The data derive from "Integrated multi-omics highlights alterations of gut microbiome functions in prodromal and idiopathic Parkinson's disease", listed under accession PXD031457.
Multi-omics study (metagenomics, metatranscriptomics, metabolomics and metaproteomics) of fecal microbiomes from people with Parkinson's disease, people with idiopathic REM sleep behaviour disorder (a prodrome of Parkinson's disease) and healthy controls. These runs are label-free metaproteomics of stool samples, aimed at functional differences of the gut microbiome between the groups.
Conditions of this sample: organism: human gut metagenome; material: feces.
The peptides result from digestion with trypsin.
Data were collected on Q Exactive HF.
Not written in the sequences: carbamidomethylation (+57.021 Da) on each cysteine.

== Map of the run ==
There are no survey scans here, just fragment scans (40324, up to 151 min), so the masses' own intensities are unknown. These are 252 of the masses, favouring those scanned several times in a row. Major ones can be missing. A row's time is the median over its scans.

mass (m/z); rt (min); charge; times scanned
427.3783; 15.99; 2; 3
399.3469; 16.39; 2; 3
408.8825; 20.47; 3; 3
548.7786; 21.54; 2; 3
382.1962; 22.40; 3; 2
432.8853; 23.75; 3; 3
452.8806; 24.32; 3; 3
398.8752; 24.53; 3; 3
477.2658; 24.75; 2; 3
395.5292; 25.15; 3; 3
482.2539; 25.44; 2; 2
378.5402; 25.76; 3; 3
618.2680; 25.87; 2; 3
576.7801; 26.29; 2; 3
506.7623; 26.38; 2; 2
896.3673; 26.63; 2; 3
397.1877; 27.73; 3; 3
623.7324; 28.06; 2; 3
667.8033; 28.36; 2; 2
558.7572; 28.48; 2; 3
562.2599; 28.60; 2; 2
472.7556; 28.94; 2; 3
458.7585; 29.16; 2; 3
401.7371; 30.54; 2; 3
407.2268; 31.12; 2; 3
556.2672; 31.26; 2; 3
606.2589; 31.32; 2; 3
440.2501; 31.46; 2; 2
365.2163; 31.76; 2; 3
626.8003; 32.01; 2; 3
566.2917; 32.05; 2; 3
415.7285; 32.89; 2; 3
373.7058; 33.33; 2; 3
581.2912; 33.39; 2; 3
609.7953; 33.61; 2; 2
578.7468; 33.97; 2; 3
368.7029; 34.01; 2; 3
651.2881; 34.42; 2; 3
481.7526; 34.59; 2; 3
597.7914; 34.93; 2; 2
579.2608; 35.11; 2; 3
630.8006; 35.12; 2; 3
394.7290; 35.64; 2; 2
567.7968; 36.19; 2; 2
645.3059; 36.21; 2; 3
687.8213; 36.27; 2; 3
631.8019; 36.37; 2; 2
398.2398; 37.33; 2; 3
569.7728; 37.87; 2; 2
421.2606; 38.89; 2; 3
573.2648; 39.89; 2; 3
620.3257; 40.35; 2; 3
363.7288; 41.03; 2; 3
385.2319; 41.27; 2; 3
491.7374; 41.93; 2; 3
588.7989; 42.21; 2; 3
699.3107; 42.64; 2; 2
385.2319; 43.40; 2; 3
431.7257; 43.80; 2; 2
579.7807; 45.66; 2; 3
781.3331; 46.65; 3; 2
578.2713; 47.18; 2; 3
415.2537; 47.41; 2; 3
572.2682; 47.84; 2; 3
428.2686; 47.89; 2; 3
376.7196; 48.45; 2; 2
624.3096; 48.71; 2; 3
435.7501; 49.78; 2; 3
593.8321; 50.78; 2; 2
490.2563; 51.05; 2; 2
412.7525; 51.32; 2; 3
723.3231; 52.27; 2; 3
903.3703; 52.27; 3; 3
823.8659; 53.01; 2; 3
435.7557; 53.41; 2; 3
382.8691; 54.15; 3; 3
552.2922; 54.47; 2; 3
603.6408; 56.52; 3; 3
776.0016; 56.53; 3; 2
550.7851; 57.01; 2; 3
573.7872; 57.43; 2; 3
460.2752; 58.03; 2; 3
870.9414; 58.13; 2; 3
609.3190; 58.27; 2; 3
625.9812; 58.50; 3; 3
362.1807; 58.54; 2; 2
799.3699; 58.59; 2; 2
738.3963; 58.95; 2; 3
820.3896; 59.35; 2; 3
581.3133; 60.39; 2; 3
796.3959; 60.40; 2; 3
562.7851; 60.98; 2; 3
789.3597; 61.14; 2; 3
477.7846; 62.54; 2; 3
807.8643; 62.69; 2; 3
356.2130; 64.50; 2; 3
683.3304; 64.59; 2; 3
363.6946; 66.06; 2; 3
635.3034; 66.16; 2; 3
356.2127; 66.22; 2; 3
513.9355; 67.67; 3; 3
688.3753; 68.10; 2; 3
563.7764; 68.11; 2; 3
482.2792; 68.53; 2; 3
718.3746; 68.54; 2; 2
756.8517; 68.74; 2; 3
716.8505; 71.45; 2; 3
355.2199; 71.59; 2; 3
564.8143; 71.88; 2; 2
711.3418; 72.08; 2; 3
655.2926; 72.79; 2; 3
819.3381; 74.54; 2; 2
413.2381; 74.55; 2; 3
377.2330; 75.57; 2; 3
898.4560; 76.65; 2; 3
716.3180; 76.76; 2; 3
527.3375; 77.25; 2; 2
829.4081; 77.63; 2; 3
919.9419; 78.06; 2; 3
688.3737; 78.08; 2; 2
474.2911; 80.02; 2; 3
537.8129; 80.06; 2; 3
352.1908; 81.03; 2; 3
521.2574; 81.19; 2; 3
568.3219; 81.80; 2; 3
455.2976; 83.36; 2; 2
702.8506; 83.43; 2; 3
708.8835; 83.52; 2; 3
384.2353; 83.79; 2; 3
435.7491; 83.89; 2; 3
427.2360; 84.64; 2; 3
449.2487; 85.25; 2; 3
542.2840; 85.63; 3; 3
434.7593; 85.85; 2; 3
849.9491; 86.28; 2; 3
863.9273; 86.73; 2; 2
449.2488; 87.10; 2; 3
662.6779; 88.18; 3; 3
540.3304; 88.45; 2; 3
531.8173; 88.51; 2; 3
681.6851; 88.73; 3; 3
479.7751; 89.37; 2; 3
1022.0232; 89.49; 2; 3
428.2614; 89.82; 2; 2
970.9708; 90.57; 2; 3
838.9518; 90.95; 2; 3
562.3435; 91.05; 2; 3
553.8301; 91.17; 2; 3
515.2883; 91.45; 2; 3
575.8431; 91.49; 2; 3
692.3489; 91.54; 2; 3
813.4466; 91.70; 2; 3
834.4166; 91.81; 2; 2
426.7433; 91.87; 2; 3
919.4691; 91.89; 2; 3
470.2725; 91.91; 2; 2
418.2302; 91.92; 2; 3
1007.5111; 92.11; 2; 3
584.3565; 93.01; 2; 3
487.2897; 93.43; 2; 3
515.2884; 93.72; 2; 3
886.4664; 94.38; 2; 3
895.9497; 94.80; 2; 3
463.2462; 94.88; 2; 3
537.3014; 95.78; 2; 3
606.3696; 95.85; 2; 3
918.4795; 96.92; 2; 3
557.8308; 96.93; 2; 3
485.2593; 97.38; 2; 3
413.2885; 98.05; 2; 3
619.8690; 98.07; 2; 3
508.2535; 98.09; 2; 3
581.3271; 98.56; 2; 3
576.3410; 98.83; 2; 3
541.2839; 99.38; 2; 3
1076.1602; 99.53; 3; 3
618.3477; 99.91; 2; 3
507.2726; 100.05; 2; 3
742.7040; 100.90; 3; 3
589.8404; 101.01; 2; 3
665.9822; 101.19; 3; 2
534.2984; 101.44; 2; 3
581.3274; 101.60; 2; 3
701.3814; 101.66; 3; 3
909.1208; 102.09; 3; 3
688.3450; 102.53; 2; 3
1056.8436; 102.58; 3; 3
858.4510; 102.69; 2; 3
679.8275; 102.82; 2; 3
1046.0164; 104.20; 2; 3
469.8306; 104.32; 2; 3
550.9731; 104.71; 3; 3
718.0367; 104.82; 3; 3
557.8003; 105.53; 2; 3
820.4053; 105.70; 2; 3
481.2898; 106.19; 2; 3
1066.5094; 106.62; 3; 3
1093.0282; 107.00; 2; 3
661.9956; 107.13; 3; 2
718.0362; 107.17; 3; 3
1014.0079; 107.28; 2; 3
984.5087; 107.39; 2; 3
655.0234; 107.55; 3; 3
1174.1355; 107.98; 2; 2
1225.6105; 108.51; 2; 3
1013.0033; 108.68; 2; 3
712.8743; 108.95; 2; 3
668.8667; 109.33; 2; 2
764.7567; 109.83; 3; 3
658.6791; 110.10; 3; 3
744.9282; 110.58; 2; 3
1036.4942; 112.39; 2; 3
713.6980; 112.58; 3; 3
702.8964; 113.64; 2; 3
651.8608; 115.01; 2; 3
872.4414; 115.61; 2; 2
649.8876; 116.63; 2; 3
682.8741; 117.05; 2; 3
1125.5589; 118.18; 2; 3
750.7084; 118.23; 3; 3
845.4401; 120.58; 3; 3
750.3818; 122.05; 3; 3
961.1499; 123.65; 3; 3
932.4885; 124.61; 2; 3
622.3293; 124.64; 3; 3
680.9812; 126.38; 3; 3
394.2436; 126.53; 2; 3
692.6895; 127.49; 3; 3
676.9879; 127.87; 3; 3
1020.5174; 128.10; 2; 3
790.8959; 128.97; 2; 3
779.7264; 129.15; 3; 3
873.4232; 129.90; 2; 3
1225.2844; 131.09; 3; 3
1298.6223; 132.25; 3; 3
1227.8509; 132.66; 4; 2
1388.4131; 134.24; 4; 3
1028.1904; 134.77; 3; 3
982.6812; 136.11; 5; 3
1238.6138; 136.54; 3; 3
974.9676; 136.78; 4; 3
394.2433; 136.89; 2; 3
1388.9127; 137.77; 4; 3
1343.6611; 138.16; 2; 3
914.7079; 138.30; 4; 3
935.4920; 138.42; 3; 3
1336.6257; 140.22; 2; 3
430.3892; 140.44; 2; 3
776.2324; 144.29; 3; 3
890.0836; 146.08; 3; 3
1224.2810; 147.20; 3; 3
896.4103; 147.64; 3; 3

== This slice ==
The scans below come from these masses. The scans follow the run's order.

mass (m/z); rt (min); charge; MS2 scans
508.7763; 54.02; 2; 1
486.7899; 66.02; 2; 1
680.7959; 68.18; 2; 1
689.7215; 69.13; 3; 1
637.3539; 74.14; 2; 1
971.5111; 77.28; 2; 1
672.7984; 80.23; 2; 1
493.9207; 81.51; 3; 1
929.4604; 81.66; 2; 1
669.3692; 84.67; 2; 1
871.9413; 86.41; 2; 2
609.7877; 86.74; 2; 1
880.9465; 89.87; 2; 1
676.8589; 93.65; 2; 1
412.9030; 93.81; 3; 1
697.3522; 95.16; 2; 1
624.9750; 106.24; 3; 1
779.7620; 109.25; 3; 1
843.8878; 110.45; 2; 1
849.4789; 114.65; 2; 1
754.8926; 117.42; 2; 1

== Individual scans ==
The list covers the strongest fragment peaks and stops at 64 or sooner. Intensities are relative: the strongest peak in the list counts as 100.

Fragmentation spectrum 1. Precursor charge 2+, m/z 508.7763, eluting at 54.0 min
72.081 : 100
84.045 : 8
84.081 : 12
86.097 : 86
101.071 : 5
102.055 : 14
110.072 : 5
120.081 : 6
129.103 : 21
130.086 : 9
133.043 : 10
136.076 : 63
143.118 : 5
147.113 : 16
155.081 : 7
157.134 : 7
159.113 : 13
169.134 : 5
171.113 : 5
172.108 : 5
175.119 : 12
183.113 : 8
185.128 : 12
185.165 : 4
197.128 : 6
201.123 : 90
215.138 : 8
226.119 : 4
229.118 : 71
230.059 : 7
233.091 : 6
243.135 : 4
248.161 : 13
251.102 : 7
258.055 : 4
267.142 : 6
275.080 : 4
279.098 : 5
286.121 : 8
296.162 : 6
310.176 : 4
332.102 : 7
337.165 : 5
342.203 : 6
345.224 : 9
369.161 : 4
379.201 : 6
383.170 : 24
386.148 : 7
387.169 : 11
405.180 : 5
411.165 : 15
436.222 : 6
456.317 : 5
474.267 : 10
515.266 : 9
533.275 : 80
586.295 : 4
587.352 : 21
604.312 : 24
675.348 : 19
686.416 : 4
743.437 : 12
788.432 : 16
Peak identities: 147.113 y1, 248.161 y2, 379.201 y3, 436.222 y4, 533.275 y5, 267.142 y5 2+, 604.312 y6, 675.348 y7, 788.432 y8, 229.118 b2, 342.203 b3, 129.103 y1-H2O, 130.086 y1-NH3, 515.266 y5-H2O, 201.123 a2, 155.081 int. PG, 157.134 int. LA-CO, 185.128 int. LA, 215.138 int. EL-CO, 226.119 int. APG, 233.091 int. MT, 243.135 int. EL, 286.121 int. PGM, 387.169 int. PGMT, 72.081 imm(V), 84.045 imm(E-H2O), 84.081 imm(K-NH3), 86.097 imm(L/I), 102.055 imm(E)
What it could be:
#1 VELAAPGMTK (high, 99%)

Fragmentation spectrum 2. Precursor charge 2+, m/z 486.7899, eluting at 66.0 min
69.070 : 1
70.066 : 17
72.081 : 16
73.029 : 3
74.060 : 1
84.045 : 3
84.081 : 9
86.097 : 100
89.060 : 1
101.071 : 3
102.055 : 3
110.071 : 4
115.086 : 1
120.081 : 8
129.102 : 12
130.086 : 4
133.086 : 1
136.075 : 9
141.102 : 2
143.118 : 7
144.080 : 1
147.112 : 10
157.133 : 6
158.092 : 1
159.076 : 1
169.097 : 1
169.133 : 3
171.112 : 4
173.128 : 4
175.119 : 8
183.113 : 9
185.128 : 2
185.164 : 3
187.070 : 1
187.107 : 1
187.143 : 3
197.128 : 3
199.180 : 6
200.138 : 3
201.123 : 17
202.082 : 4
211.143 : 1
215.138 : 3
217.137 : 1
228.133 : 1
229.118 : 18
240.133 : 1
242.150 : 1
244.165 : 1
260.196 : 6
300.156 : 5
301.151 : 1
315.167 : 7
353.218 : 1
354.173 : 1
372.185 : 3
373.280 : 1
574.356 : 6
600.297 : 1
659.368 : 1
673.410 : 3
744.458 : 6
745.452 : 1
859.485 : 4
Peak identities: 147.112 y1, 260.196 y2, 373.280 y3, 244.165 y4 2+, 574.356 y5, 744.458 y7, 859.485 y8, 229.118 b2, 300.156 b3, 600.297 b6, 129.102 y1-H2O, 130.086 y1-NH3, 201.123 a2, 143.118 int. AV-CO, 159.076 int. DA-CO, 169.097 int. VS-H2O, 171.112 int. AV, 187.070 int. DA, 187.107 int. VS, 200.138 int. NI-CO, 202.082 int. SN, 228.133 int. NI, 301.151 int. VSN, 315.167 int. SNI, 372.185 int. AVSN, 72.081 imm(V), 84.081 imm(K-NH3), 86.097 imm(L/I), 745.452 y7 13C
What it could be:
#1 LDAVSNIIK (high, 99%)

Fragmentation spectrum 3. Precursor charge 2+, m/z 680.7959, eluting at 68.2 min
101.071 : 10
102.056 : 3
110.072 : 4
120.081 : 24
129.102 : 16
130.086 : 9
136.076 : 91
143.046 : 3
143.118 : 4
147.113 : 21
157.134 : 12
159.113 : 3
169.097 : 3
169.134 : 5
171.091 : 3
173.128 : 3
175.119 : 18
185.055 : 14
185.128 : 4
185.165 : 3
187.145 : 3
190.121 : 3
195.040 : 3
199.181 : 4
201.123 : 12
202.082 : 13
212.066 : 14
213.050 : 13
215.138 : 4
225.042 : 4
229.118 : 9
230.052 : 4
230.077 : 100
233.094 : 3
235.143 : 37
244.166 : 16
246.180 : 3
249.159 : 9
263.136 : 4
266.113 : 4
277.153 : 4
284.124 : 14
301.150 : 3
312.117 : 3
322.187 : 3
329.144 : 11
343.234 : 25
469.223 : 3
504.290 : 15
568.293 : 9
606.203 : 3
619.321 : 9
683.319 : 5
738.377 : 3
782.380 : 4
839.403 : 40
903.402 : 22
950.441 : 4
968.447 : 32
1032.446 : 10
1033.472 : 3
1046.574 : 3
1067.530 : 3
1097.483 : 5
Peak identities: 175.119 y1, 322.187 y2, 469.223 y3, 568.293 y4, 683.319 y5, 903.402 y7, 1032.446 y8, 230.077 b2, 329.144 b3, 504.290 y4-CH4SO, 619.321 y5-CH4SO, 782.380 y6-CH4SO, 839.403 y7-CH4SO, 968.447 y8-CH4SO, 1067.530 y9-CH4SO, 212.066 b2-H2O, 213.050 b2-NH3, 312.117 b3-NH3, 202.082 a2, 301.150 a3, 201.123 int. VE-CO, 229.118 int. VE, 102.056 imm(E), 120.081 imm(F), 136.076 imm(Y)
What it could be:
#1 DNVEGYDVM(ox)FR (high, 99%)

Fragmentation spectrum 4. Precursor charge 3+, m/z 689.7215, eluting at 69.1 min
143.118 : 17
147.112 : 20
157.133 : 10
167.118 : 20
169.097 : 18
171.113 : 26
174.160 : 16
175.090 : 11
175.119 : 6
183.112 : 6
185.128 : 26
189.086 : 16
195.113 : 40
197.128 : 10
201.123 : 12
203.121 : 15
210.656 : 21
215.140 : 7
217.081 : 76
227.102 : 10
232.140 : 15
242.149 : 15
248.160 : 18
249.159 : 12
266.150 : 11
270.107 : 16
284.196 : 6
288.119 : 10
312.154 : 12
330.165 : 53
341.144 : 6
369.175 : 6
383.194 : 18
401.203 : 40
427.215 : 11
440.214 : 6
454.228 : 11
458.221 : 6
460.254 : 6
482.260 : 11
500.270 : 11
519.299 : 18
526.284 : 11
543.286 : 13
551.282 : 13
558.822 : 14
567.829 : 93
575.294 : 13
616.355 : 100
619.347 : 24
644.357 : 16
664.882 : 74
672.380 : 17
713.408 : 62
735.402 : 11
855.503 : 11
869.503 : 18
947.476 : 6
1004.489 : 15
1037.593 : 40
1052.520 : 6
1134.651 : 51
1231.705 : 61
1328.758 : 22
Peak identities: 147.112 y1, 248.160 y2, 644.357 y6, 869.503 y8, 1037.593 y10, 519.299 y10 2+, 1134.651 y11, 567.829 y11 2+, 1231.705 y12, 616.355 y12 2+, 1328.758 y13, 664.882 y13 2+, 713.408 y14 2+, 217.081 b2, 330.165 b3, 401.203 b4, 500.270 b5, 201.123 y4-NH3 2+, 558.822 y11-H2O 2+, 312.154 b3-H2O, 383.194 b4-H2O, 482.260 b5-H2O, 189.086 a2, 143.118 int. AV-CO, 157.133 int. IA-CO, 167.118 int. PP-CO, 169.097 int. AP, 171.113 int. AV, 185.128 int. IA, 195.113 int. PP, 227.102 int. PE, 242.149 int. AVA, 266.150 int. APP, 284.196 int. IAV, 460.254 int. PPPPA
What it could be:
#1 SEIAVAAPPPPPAPKPEVATK (high, 99%)

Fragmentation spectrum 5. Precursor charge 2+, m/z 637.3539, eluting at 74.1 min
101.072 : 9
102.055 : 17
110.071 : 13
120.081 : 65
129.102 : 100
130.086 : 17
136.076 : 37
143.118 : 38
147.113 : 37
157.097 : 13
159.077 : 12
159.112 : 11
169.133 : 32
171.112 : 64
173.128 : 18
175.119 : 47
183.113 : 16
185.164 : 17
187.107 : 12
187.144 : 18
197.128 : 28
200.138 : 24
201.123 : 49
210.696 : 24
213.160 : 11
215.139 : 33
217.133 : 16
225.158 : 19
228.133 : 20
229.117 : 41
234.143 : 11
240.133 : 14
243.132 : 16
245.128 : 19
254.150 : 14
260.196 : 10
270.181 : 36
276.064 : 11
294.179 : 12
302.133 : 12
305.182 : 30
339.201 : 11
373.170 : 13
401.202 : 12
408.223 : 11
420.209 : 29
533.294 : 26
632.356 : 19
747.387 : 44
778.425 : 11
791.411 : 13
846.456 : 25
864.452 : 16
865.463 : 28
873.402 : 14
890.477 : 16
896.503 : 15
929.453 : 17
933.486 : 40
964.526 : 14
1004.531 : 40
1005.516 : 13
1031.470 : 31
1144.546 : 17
Peak identities: 147.113 y1, 234.143 y2, 305.182 y3, 420.209 y4, 533.294 y5, 632.356 y6, 747.387 y7, 846.456 y8, 933.486 y9, 1004.531 y10, 171.112 b2, 270.181 b3, 129.102 y1-H2O, 130.086 y1-NH3, 143.118 a2, 228.133 int. GVA, 302.133 int. SVD, 373.170 int. ASVD, 401.202 int. SVDV
What it could be:
#1 LGVASVDVIDASK (high, 99%)

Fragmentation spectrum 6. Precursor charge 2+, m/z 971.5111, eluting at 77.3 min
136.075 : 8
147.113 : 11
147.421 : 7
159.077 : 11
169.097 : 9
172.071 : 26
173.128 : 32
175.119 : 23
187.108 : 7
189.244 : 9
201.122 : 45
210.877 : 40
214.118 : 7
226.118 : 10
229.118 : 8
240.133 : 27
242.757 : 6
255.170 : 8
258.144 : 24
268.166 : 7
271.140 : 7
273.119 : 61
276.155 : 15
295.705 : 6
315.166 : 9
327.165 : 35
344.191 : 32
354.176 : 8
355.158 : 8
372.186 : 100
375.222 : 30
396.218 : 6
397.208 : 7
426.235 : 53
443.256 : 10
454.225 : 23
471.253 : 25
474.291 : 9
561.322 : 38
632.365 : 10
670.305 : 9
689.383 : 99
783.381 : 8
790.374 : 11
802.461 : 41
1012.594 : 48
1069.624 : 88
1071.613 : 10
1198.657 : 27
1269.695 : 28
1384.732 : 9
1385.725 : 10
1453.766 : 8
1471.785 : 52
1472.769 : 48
Peak identities: 147.113 y1, 276.155 y2, 375.222 y3, 474.291 y4, 561.322 y5, 632.365 y6, 689.383 y7, 802.461 y8, 1012.594 y10, 1069.624 y11, 1198.657 y12, 1269.695 y13, 1384.732 y14, 1471.785 y15, 201.122 b2, 258.144 b3, 372.186 b4, 471.253 b5, 1453.766 y15-H2O, 240.133 b3-H2O, 354.176 b4-H2O, 355.158 b4-NH3, 454.225 b5-NH3, 173.128 a2, 344.191 a4, 443.256 a5, 159.077 int. TG, 169.097 int. VS-H2O, 172.071 int. GN, 187.108 int. VS, 214.118 int. NV, 229.118 int. VE, 268.166 int. GPI, 271.140 int. GNV, 273.119 int. TGN, 315.166 int. GASV, 397.208 int. EGPI, 1385.725 y14 13C, 1472.769 y15 13C
What it could be:
#1 VTGNVSDAEGPIIGASVVEK (high, 99%)

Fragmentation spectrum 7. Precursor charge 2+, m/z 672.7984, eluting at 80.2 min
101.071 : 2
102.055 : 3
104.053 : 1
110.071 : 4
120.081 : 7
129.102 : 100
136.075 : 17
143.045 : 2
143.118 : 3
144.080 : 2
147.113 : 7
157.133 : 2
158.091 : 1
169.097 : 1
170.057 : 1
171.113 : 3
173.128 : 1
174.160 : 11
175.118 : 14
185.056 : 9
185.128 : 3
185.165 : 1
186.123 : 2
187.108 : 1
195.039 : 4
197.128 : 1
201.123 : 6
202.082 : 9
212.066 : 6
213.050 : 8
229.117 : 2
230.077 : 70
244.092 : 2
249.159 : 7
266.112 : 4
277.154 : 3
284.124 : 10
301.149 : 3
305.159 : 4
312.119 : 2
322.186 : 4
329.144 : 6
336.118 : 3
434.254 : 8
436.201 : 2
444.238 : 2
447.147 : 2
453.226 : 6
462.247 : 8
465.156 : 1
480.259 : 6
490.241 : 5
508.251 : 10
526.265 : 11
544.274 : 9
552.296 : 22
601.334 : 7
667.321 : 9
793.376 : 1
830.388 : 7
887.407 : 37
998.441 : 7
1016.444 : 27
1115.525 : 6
Compared with scan 3, the neutral mass is about 15.99 Da lighter. Recurring here: scan 3's b2, b3, y1 and y2. Shifted by that mass: that scan's y3 to 453.226, y4 to 552.296, y5 to 667.321, y7 to 887.407, y8 to 1016.444.
Peak identities: 175.118 y1, 322.186 y2, 453.226 y3, 552.296 y4, 667.321 y5, 830.388 y6, 887.407 y7, 1016.444 y8, 1115.525 y9, 230.077 b2, 329.144 b3, 158.091 y1-NH3, 305.159 y2-NH3, 436.201 y3-NH3, 998.441 y8-H2O, 212.066 b2-H2O, 213.050 b2-NH3, 312.119 b3-NH3, 202.082 a2, 301.149 a3, 201.123 int. VE-CO, 229.117 int. VE, 336.118 int. GYD, 465.156 int. EGYD, 102.055 imm(E), 104.053 imm(M), 120.081 imm(F), 136.075 imm(Y)
What it could be:
#1 DNVEGYDVMFR (high, 99%)

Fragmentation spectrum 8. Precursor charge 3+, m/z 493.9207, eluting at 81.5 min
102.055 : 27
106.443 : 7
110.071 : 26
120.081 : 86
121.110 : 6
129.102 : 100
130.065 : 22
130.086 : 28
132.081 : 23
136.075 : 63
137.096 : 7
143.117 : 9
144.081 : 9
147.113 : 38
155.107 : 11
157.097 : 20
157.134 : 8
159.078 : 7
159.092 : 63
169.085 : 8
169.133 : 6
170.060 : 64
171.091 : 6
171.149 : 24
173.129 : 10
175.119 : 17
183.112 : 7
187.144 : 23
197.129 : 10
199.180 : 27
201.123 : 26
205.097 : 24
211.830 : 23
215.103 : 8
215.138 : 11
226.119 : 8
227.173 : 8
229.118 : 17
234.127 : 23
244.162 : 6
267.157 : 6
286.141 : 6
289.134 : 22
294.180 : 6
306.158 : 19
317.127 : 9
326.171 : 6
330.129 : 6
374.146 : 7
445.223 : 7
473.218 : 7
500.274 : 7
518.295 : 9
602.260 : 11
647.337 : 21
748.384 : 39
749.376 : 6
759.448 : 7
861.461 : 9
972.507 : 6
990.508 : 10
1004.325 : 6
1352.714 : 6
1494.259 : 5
Peak identities: 147.113 y1, 518.295 y4, 647.337 y5, 748.384 y6, 861.461 y7, 990.508 y8, 129.102 y1-H2O, 130.086 y1-NH3, 972.507 y8-H2O, 306.158 a2, 286.141 int. GVE, 473.218 int. ELTE, 102.055 imm(E), 120.081 imm(F), 159.092 imm(W), 749.376 y6 13C
What it could be:
#1 WFGVELTEENKK (high, 99%)

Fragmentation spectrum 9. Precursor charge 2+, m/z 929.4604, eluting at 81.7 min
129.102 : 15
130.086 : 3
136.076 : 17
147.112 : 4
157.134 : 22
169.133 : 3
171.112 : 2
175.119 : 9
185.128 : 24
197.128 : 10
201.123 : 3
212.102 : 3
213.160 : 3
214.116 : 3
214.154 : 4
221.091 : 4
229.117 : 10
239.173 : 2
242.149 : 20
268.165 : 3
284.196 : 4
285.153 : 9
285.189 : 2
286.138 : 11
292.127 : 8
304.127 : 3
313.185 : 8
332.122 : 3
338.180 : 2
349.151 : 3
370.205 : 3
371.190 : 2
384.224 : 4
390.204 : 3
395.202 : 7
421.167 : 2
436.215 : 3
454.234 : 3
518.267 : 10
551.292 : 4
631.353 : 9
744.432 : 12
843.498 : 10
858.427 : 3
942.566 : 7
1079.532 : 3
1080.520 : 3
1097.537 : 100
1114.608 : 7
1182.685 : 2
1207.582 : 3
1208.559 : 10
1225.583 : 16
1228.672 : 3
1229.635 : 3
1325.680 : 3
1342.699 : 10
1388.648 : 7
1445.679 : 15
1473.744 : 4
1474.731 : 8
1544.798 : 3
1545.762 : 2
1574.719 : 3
Peak identities: 175.119 y1, 338.180 y2, 395.202 y3, 551.292 y5, 1097.537 y10, 1225.583 y11, 1388.648 y12, 1445.679 y13, 1574.719 y14, 185.128 b2, 284.196 b3, 858.427 b8, 1079.532 y10-H2O, 1080.520 y10-NH3, 1207.582 y11-H2O, 1208.559 y11-NH3, 157.134 a2, 201.123 int. VE-CO, 213.160 int. IV, 214.116 int. GVG, 221.091 int. GY, 229.117 int. VE, 286.138 int. VEG, 292.127 int. YQ, 349.151 int. GYQ, 136.076 imm(Y)
What it could be:
#1 AIVEGYQPSTNFGVGYR (high, 99%)

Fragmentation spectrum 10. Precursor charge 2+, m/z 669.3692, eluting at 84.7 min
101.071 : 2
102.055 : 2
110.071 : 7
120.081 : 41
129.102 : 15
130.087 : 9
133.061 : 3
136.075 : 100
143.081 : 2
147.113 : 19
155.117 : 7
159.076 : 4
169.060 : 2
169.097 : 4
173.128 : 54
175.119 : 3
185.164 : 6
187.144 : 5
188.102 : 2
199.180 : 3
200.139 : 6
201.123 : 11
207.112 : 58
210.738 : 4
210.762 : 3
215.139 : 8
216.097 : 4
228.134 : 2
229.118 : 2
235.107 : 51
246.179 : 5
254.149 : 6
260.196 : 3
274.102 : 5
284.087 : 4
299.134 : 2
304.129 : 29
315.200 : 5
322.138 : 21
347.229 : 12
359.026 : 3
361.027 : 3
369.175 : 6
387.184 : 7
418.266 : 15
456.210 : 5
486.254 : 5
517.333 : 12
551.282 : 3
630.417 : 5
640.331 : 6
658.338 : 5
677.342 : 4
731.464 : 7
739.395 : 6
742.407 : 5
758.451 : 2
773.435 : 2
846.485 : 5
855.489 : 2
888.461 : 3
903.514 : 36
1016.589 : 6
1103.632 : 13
Peak identities: 147.113 y1, 246.179 y2, 347.229 y3, 418.266 y4, 517.333 y5, 630.417 y6, 731.464 y7, 846.485 y8, 903.514 y9, 1016.589 y10, 1103.632 y11, 235.107 b2, 322.138 b3, 129.102 y1-H2O, 130.087 y1-NH3, 304.129 b3-H2O, 207.112 a2, 159.076 int. AS, 173.128 int. SI-CO, 187.144 int. TI-CO, 201.123 int. SI, 215.139 int. TI, 274.102 int. GDT, 387.184 int. IGDT, 136.075 imm(Y)
What it could be:
#1 YASIGDTIVATVK (high, 99%)

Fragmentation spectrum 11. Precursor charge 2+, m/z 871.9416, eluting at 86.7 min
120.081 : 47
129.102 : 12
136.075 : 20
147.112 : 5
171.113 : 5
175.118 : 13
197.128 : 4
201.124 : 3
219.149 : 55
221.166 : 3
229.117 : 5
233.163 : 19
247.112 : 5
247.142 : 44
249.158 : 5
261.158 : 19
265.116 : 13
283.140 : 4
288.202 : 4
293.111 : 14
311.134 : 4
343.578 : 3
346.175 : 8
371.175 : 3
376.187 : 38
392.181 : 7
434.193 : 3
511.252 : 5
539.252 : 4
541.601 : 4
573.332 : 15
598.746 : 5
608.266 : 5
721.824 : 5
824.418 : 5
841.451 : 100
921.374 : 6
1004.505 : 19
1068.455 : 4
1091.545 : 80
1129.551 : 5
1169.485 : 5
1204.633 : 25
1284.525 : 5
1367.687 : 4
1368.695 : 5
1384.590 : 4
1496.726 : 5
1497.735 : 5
Peak identities: 175.118 y1, 573.332 y5, 841.451 y8, 1004.505 y9, 1091.545 y10, 1204.633 y11, 1367.687 y12, 1496.726 y13, 247.142 b2, 376.187 b3, 539.252 b4, 824.418 y8-NH3, 219.149 a2, 511.252 a4, 201.124 int. IS, 229.117 int. VE, 265.116 int. EY-CO, 293.111 int. EY, 392.181 int. VEY, 120.081 imm(F), 136.075 imm(Y), 1368.695 y12 13C, 1497.735 y13 13C
What it could be:
#1 FVEYISYPGNPSLTR (high, 99%)

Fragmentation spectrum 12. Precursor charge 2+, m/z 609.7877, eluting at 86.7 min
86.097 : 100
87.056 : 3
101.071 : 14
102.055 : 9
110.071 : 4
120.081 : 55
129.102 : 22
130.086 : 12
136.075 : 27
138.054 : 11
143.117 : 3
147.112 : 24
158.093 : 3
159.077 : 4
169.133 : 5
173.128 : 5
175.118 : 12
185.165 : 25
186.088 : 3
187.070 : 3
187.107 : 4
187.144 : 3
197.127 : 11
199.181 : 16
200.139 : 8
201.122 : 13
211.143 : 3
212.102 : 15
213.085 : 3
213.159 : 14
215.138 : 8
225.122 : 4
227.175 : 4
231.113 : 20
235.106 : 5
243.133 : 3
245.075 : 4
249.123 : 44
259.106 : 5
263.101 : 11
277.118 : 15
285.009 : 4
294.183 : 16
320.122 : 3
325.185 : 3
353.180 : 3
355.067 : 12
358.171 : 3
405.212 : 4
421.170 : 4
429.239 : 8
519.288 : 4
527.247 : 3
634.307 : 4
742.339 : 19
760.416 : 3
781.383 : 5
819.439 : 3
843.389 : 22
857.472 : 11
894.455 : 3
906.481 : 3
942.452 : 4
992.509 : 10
Peak identities: 147.112 y1, 294.183 y2, 742.339 y6, 843.389 y7, 942.452 y8, 277.118 b2, 129.102 y1-H2O, 130.086 y1-NH3, 405.212 y3-H2O, 259.106 b2-H2O, 358.171 b3-H2O, 102.055 a1, 249.123 a2, 320.122 int. GFD, 421.170 int. TGFD, 120.081 imm(F)
What it could be:
#1 EFVTGFDEFK (high, 99%)

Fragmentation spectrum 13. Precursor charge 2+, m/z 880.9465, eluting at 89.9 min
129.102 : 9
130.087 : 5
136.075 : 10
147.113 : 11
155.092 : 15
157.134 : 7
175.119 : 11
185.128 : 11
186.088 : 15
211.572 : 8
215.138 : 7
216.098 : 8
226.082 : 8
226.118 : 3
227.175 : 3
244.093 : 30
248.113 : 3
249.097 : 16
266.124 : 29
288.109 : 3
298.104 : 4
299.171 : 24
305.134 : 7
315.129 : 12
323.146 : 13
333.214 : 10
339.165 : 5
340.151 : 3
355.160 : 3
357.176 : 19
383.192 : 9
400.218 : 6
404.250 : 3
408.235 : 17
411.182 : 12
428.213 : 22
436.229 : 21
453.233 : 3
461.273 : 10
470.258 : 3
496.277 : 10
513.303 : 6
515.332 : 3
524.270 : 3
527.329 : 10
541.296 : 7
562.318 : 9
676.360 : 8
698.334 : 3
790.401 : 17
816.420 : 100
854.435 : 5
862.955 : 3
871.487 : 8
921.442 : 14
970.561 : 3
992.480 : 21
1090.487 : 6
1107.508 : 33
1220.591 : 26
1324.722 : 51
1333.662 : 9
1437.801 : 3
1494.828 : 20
Peak identities: 147.113 y1, 333.214 y3, 404.250 y4, 461.273 y5, 562.318 y6, 676.360 y7, 790.401 y8, 921.442 y9, 992.480 y10, 1107.508 y11, 1220.591 y12, 185.128 b2, 299.171 b3, 428.213 b4, 541.296 b5, 129.102 y1-H2O, 130.087 y1-NH3, 1090.487 y11-NH3, 411.182 b4-NH3, 524.270 b5-NH3, 157.134 a2, 400.218 a4, 513.303 a5, 216.098 int. GAS, 315.129 int. ANE, 339.165 int. NEL-H2O, 357.176 int. NEL, 470.258 int. NELL
What it could be:
#1 LANELLDAMNNTGASVK (high, 99%)
Looks chimeric with: HQGLPQEVLNENLLR, 2+, precursor 880.48. Ions: 175.119 y1, 266.124 b2, 323.146 b3, 436.229 b4, 515.332 y4, 871.487 y7, 970.561 y8, 1324.722 y11, 1437.801 y12, 1494.828 y13

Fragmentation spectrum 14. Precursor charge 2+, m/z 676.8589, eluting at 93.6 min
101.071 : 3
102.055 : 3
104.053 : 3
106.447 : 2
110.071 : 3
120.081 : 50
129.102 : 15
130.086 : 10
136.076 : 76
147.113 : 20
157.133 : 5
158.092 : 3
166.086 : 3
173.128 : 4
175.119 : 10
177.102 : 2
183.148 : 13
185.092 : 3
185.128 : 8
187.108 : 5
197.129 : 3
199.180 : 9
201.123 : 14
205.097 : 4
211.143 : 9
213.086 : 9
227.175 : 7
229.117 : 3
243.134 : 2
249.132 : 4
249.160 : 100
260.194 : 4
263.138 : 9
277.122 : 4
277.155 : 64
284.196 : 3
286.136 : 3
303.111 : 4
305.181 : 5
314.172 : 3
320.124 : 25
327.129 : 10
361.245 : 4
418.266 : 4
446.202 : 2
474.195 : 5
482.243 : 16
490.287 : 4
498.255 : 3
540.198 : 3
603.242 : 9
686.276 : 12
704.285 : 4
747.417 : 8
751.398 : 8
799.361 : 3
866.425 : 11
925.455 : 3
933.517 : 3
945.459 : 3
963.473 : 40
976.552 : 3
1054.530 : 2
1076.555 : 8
Peak identities: 147.113 y1, 260.194 y2, 361.245 y3, 490.287 y4, 751.398 y6, 866.425 y7, 963.473 y8, 482.243 y8 2+, 1076.555 y9, 277.155 b2, 129.102 y1-H2O, 130.086 y1-NH3, 945.459 y8-H2O, 249.160 a2, 183.148 int. LP-CO, 185.092 int. PD-CO, 199.180 int. LL-CO, 211.143 int. LP, 213.086 int. PD, 227.175 int. LL, 277.122 int. FE, 327.129 int. PDN, 474.195 int. PDNF, 603.242 int. PDNFE, 704.285 int. PDNFET, 102.055 imm(E), 120.081 imm(F), 136.076 imm(Y)
What it could be:
#1 YLLPDNFETIK (high, 99%)

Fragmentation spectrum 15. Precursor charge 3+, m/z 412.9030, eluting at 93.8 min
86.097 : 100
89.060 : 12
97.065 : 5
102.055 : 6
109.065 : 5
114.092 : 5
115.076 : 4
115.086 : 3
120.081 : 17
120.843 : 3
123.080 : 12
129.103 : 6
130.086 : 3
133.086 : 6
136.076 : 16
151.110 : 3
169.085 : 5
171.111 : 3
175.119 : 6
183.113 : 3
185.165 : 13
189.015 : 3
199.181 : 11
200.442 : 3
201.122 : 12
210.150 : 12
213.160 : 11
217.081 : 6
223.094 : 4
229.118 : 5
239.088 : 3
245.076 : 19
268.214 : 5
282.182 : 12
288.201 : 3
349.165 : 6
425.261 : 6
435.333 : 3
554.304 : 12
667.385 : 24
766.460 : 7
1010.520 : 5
Peak identities: 175.119 y1, 288.201 y2, 425.261 y3, 554.304 y4, 667.385 y5, 766.460 y6, 1010.520 y8, 199.181 a2, 185.165 int. VL-CO, 201.122 int. LD-CO, 213.160 int. VL, 217.081 int. DE-CO, 229.118 int. LD, 245.076 int. DE, 86.097 imm(L/I), 102.055 imm(E)
What it could be:
#1 ILDEVLEHLR (high, 99%)

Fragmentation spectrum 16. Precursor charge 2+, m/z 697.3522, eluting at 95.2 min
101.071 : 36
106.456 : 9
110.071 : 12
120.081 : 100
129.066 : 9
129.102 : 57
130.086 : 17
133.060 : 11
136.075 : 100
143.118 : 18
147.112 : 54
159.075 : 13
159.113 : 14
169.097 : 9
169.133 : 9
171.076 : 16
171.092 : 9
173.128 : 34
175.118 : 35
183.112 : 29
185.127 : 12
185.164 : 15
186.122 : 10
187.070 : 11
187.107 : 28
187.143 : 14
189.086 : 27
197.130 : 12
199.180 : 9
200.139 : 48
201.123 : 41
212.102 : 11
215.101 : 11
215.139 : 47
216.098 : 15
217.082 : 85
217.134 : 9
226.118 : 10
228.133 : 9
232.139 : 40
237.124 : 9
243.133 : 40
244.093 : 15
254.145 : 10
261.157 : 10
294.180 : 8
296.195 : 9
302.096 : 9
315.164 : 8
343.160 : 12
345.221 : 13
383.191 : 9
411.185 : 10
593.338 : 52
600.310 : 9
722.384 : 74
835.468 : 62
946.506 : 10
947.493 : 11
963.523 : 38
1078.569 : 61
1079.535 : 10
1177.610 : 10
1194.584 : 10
Peak identities: 175.118 y1, 232.139 y2, 345.221 y3, 593.338 y5, 722.384 y6, 835.468 y7, 963.523 y8, 1078.569 y9, 1177.610 y10, 217.082 b2, 946.506 y8-NH3, 189.086 a2, 343.160 int. VDQ, 101.071 imm(Q), 120.081 imm(F)
What it could be:
#1 TDVDQLETFIGR (high, 99%)

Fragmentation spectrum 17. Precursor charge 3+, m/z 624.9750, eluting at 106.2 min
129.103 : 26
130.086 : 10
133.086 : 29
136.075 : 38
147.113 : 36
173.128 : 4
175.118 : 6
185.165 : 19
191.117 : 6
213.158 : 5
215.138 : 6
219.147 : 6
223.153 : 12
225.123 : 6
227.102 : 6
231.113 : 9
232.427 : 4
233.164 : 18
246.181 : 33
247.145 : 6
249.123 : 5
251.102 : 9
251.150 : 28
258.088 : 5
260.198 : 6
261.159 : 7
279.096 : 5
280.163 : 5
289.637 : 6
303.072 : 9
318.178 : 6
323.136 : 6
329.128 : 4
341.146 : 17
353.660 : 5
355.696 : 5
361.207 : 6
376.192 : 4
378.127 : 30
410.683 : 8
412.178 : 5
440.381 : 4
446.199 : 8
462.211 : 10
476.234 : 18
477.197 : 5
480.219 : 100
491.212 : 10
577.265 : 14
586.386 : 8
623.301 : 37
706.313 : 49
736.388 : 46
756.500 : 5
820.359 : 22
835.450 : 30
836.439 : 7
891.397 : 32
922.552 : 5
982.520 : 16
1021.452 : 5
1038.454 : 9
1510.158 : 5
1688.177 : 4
Peak identities: 147.113 y1, 246.181 y2, 361.207 y3, 476.234 y4, 623.301 y5, 736.388 y6, 835.450 y7, 982.520 y8, 251.150 b2, 480.219 b5, 577.265 b6, 706.313 b7, 353.660 b7 2+, 820.359 b8, 410.683 b8 2+, 891.397 b9, 446.199 b9 2+, 1038.454 b10, 129.103 y1-H2O, 130.086 y1-NH3, 462.211 b5-H2O, 223.153 a2, 185.165 int. VI-CO, 213.158 int. VI, 219.147 int. FV-CO, 227.102 int. PE, 233.164 int. IF-CO, 247.145 int. FV, 261.159 int. IF, 318.178 int. AFV, 323.136 int. PEN-H2O, 341.146 int. PEN, 376.192 int. IFD, 378.127 int. FDD, 412.178 int. PENA, 477.197 int. FDDV, 491.212 int. IFDD, 836.439 y7 13C
What it could be:
#1 HLGGDPENAFVIFDDVK (high, 99%)

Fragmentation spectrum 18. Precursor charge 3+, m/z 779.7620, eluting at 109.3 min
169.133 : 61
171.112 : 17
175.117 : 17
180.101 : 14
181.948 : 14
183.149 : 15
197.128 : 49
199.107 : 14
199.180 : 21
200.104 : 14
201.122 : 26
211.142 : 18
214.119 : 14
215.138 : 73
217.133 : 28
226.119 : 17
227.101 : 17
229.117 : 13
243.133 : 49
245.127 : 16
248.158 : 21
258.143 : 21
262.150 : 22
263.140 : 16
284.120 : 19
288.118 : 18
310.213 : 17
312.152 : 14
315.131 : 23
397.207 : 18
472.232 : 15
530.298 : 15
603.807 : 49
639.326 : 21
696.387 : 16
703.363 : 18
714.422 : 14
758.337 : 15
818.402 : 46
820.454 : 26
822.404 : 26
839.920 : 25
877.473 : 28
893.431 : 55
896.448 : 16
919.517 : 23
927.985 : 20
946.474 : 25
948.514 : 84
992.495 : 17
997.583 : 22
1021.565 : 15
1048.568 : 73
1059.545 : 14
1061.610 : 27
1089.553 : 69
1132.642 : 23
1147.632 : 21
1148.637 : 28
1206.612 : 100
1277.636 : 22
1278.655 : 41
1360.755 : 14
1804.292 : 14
Peak identities: 197.128 y3 2+, 822.404 y7, 893.431 y8, 992.495 y9, 1089.553 y10, 201.122 b2, 820.454 b8, 919.517 b9, 1048.568 b10, 1147.632 b11, 1059.545 y20-NH3 2+, 312.152 b3-NH3, 397.207 int. PVAE, 1148.637 b11 13C
What it could be:
#1 LSQLLGHAVEVVPVAEADNFVK picked at isotope +2 (fairly high, 90%)

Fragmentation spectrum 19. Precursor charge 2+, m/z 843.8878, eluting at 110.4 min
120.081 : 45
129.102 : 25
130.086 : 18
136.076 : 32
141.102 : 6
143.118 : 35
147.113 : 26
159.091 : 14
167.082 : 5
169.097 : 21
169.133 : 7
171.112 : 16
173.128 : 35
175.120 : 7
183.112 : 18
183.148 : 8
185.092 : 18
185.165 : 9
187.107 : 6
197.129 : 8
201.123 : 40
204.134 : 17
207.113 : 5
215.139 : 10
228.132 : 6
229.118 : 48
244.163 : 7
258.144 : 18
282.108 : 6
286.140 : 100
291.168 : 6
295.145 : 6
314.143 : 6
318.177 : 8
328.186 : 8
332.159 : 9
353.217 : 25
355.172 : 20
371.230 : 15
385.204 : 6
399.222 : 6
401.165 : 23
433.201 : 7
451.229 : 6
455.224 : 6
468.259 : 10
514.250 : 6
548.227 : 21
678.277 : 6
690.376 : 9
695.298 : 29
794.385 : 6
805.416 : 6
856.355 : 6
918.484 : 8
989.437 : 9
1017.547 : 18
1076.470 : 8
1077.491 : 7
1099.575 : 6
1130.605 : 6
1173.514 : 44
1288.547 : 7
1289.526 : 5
Peak identities: 147.113 y1, 204.134 y2, 318.177 y3, 433.201 y4, 548.227 y5, 695.298 y6, 989.437 y8, 1076.470 y9, 1173.514 y10, 1288.547 y11, 229.118 b2, 286.140 b3, 399.222 b4, 514.250 b5, 129.102 y1-H2O, 130.086 y1-NH3, 187.107 y2-NH3, 678.277 y6-NH3, 201.123 a2, 258.144 a3, 371.230 a4, 143.118 int. GI-CO, 167.082 int. PS-H2O, 171.112 int. GI, 185.092 int. PS, 295.145 int. FF, 332.159 int. PSF, 401.165 int. DGID, 120.081 imm(F), 1077.491 y9 13C
What it could be:
#1 IDGIDPSFFFDDNGK (high, 99%)

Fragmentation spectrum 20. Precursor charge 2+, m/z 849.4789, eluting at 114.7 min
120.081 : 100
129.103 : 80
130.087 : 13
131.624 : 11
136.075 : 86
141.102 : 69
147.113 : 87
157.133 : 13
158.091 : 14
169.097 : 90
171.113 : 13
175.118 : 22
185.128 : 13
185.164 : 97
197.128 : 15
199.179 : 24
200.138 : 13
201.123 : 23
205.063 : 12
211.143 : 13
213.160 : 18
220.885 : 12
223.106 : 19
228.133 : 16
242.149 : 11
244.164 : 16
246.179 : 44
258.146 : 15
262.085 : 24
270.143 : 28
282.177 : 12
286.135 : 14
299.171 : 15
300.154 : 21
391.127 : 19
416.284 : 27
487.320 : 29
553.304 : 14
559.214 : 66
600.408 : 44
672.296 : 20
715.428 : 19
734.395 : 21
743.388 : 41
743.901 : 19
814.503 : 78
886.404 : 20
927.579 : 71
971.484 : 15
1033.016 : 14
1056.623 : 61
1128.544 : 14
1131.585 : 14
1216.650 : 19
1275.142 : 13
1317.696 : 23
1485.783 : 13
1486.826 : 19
Peak identities: 147.113 y1, 246.179 y2, 416.284 y4, 487.320 y5, 600.408 y6, 715.428 y7, 814.503 y8, 927.579 y9, 1056.623 y10, 1216.650 y11, 1317.696 y12, 1485.783 y14, 213.160 b2, 129.103 y1-H2O, 130.087 y1-NH3, 734.395 y14-H2O 2+, 185.164 a2, 242.149 int. IAG, 270.143 int. PAT, 300.154 int. DIA, 391.127 int. TCE, 559.214 int. PATCE, 672.296 int. PATCEI
What it could be:
#1 IVPATCEIVDIAGLVK (high, 99%)

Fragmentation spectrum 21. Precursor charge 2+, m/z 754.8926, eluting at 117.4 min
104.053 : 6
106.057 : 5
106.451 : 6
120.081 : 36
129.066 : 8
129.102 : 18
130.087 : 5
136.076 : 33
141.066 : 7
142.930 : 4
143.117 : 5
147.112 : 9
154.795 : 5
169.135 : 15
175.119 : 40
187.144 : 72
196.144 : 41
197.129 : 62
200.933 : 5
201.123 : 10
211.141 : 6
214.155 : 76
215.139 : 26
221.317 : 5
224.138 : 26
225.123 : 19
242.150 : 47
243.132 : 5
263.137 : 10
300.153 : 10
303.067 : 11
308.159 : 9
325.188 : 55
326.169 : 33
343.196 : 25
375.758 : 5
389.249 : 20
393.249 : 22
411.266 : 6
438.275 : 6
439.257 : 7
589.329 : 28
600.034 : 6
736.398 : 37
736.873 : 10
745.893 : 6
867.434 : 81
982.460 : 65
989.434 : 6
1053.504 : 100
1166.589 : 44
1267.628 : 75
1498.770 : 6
Peak identities: 175.119 y1, 389.249 y3, 589.329 y5, 736.398 y6, 867.434 y7, 982.460 y8, 1053.504 y9, 1166.589 y10, 1267.628 y11, 242.150 b2, 343.196 b3, 224.138 b2-H2O, 225.123 b2-NH3, 325.188 b3-H2O, 326.169 b3-NH3, 438.275 b4-H2O, 439.257 b4-NH3, 214.155 a2, 745.893 precursor-H2O 2+, 187.144 int. LT-CO, 197.129 int. LT-H2O, 215.139 int. LT, 300.153 int. IAD, 104.053 imm(M), 120.081 imm(F)
What it could be:
#1 QLTIADMFAETIR (high, 99%)

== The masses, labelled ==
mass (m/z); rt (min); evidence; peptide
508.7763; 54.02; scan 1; VELAAPGMTK
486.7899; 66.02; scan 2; LDAVSNIIK
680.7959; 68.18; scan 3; DNVEGYDVM(ox)FR
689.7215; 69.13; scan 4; SEIAVAAPPPPPAPKPEVATK
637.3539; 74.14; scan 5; LGVASVDVIDASK
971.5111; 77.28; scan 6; VTGNVSDAEGPIIGASVVEK
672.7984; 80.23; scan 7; DNVEGYDVMFR
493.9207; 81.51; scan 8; WFGVELTEENKK
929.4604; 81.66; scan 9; AIVEGYQPSTNFGVGYR
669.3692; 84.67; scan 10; YASIGDTIVATVK
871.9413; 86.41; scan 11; FVEYISYPGNPSLTR
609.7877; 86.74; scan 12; EFVTGFDEFK
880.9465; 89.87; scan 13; LANELLDAMNNTGASVK
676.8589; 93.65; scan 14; YLLPDNFETIK
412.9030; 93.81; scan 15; ILDEVLEHLR
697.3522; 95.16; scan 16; TDVDQLETFIGR
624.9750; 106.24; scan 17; HLGGDPENAFVIFDDVK
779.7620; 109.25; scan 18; LSQLLGHAVEVVPVAEADNFVK picked at isotope +2
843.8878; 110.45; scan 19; IDGIDPSFFFDDNGK
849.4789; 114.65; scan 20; IVPATCEIVDIAGLVK
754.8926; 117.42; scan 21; QLTIADMFAETIR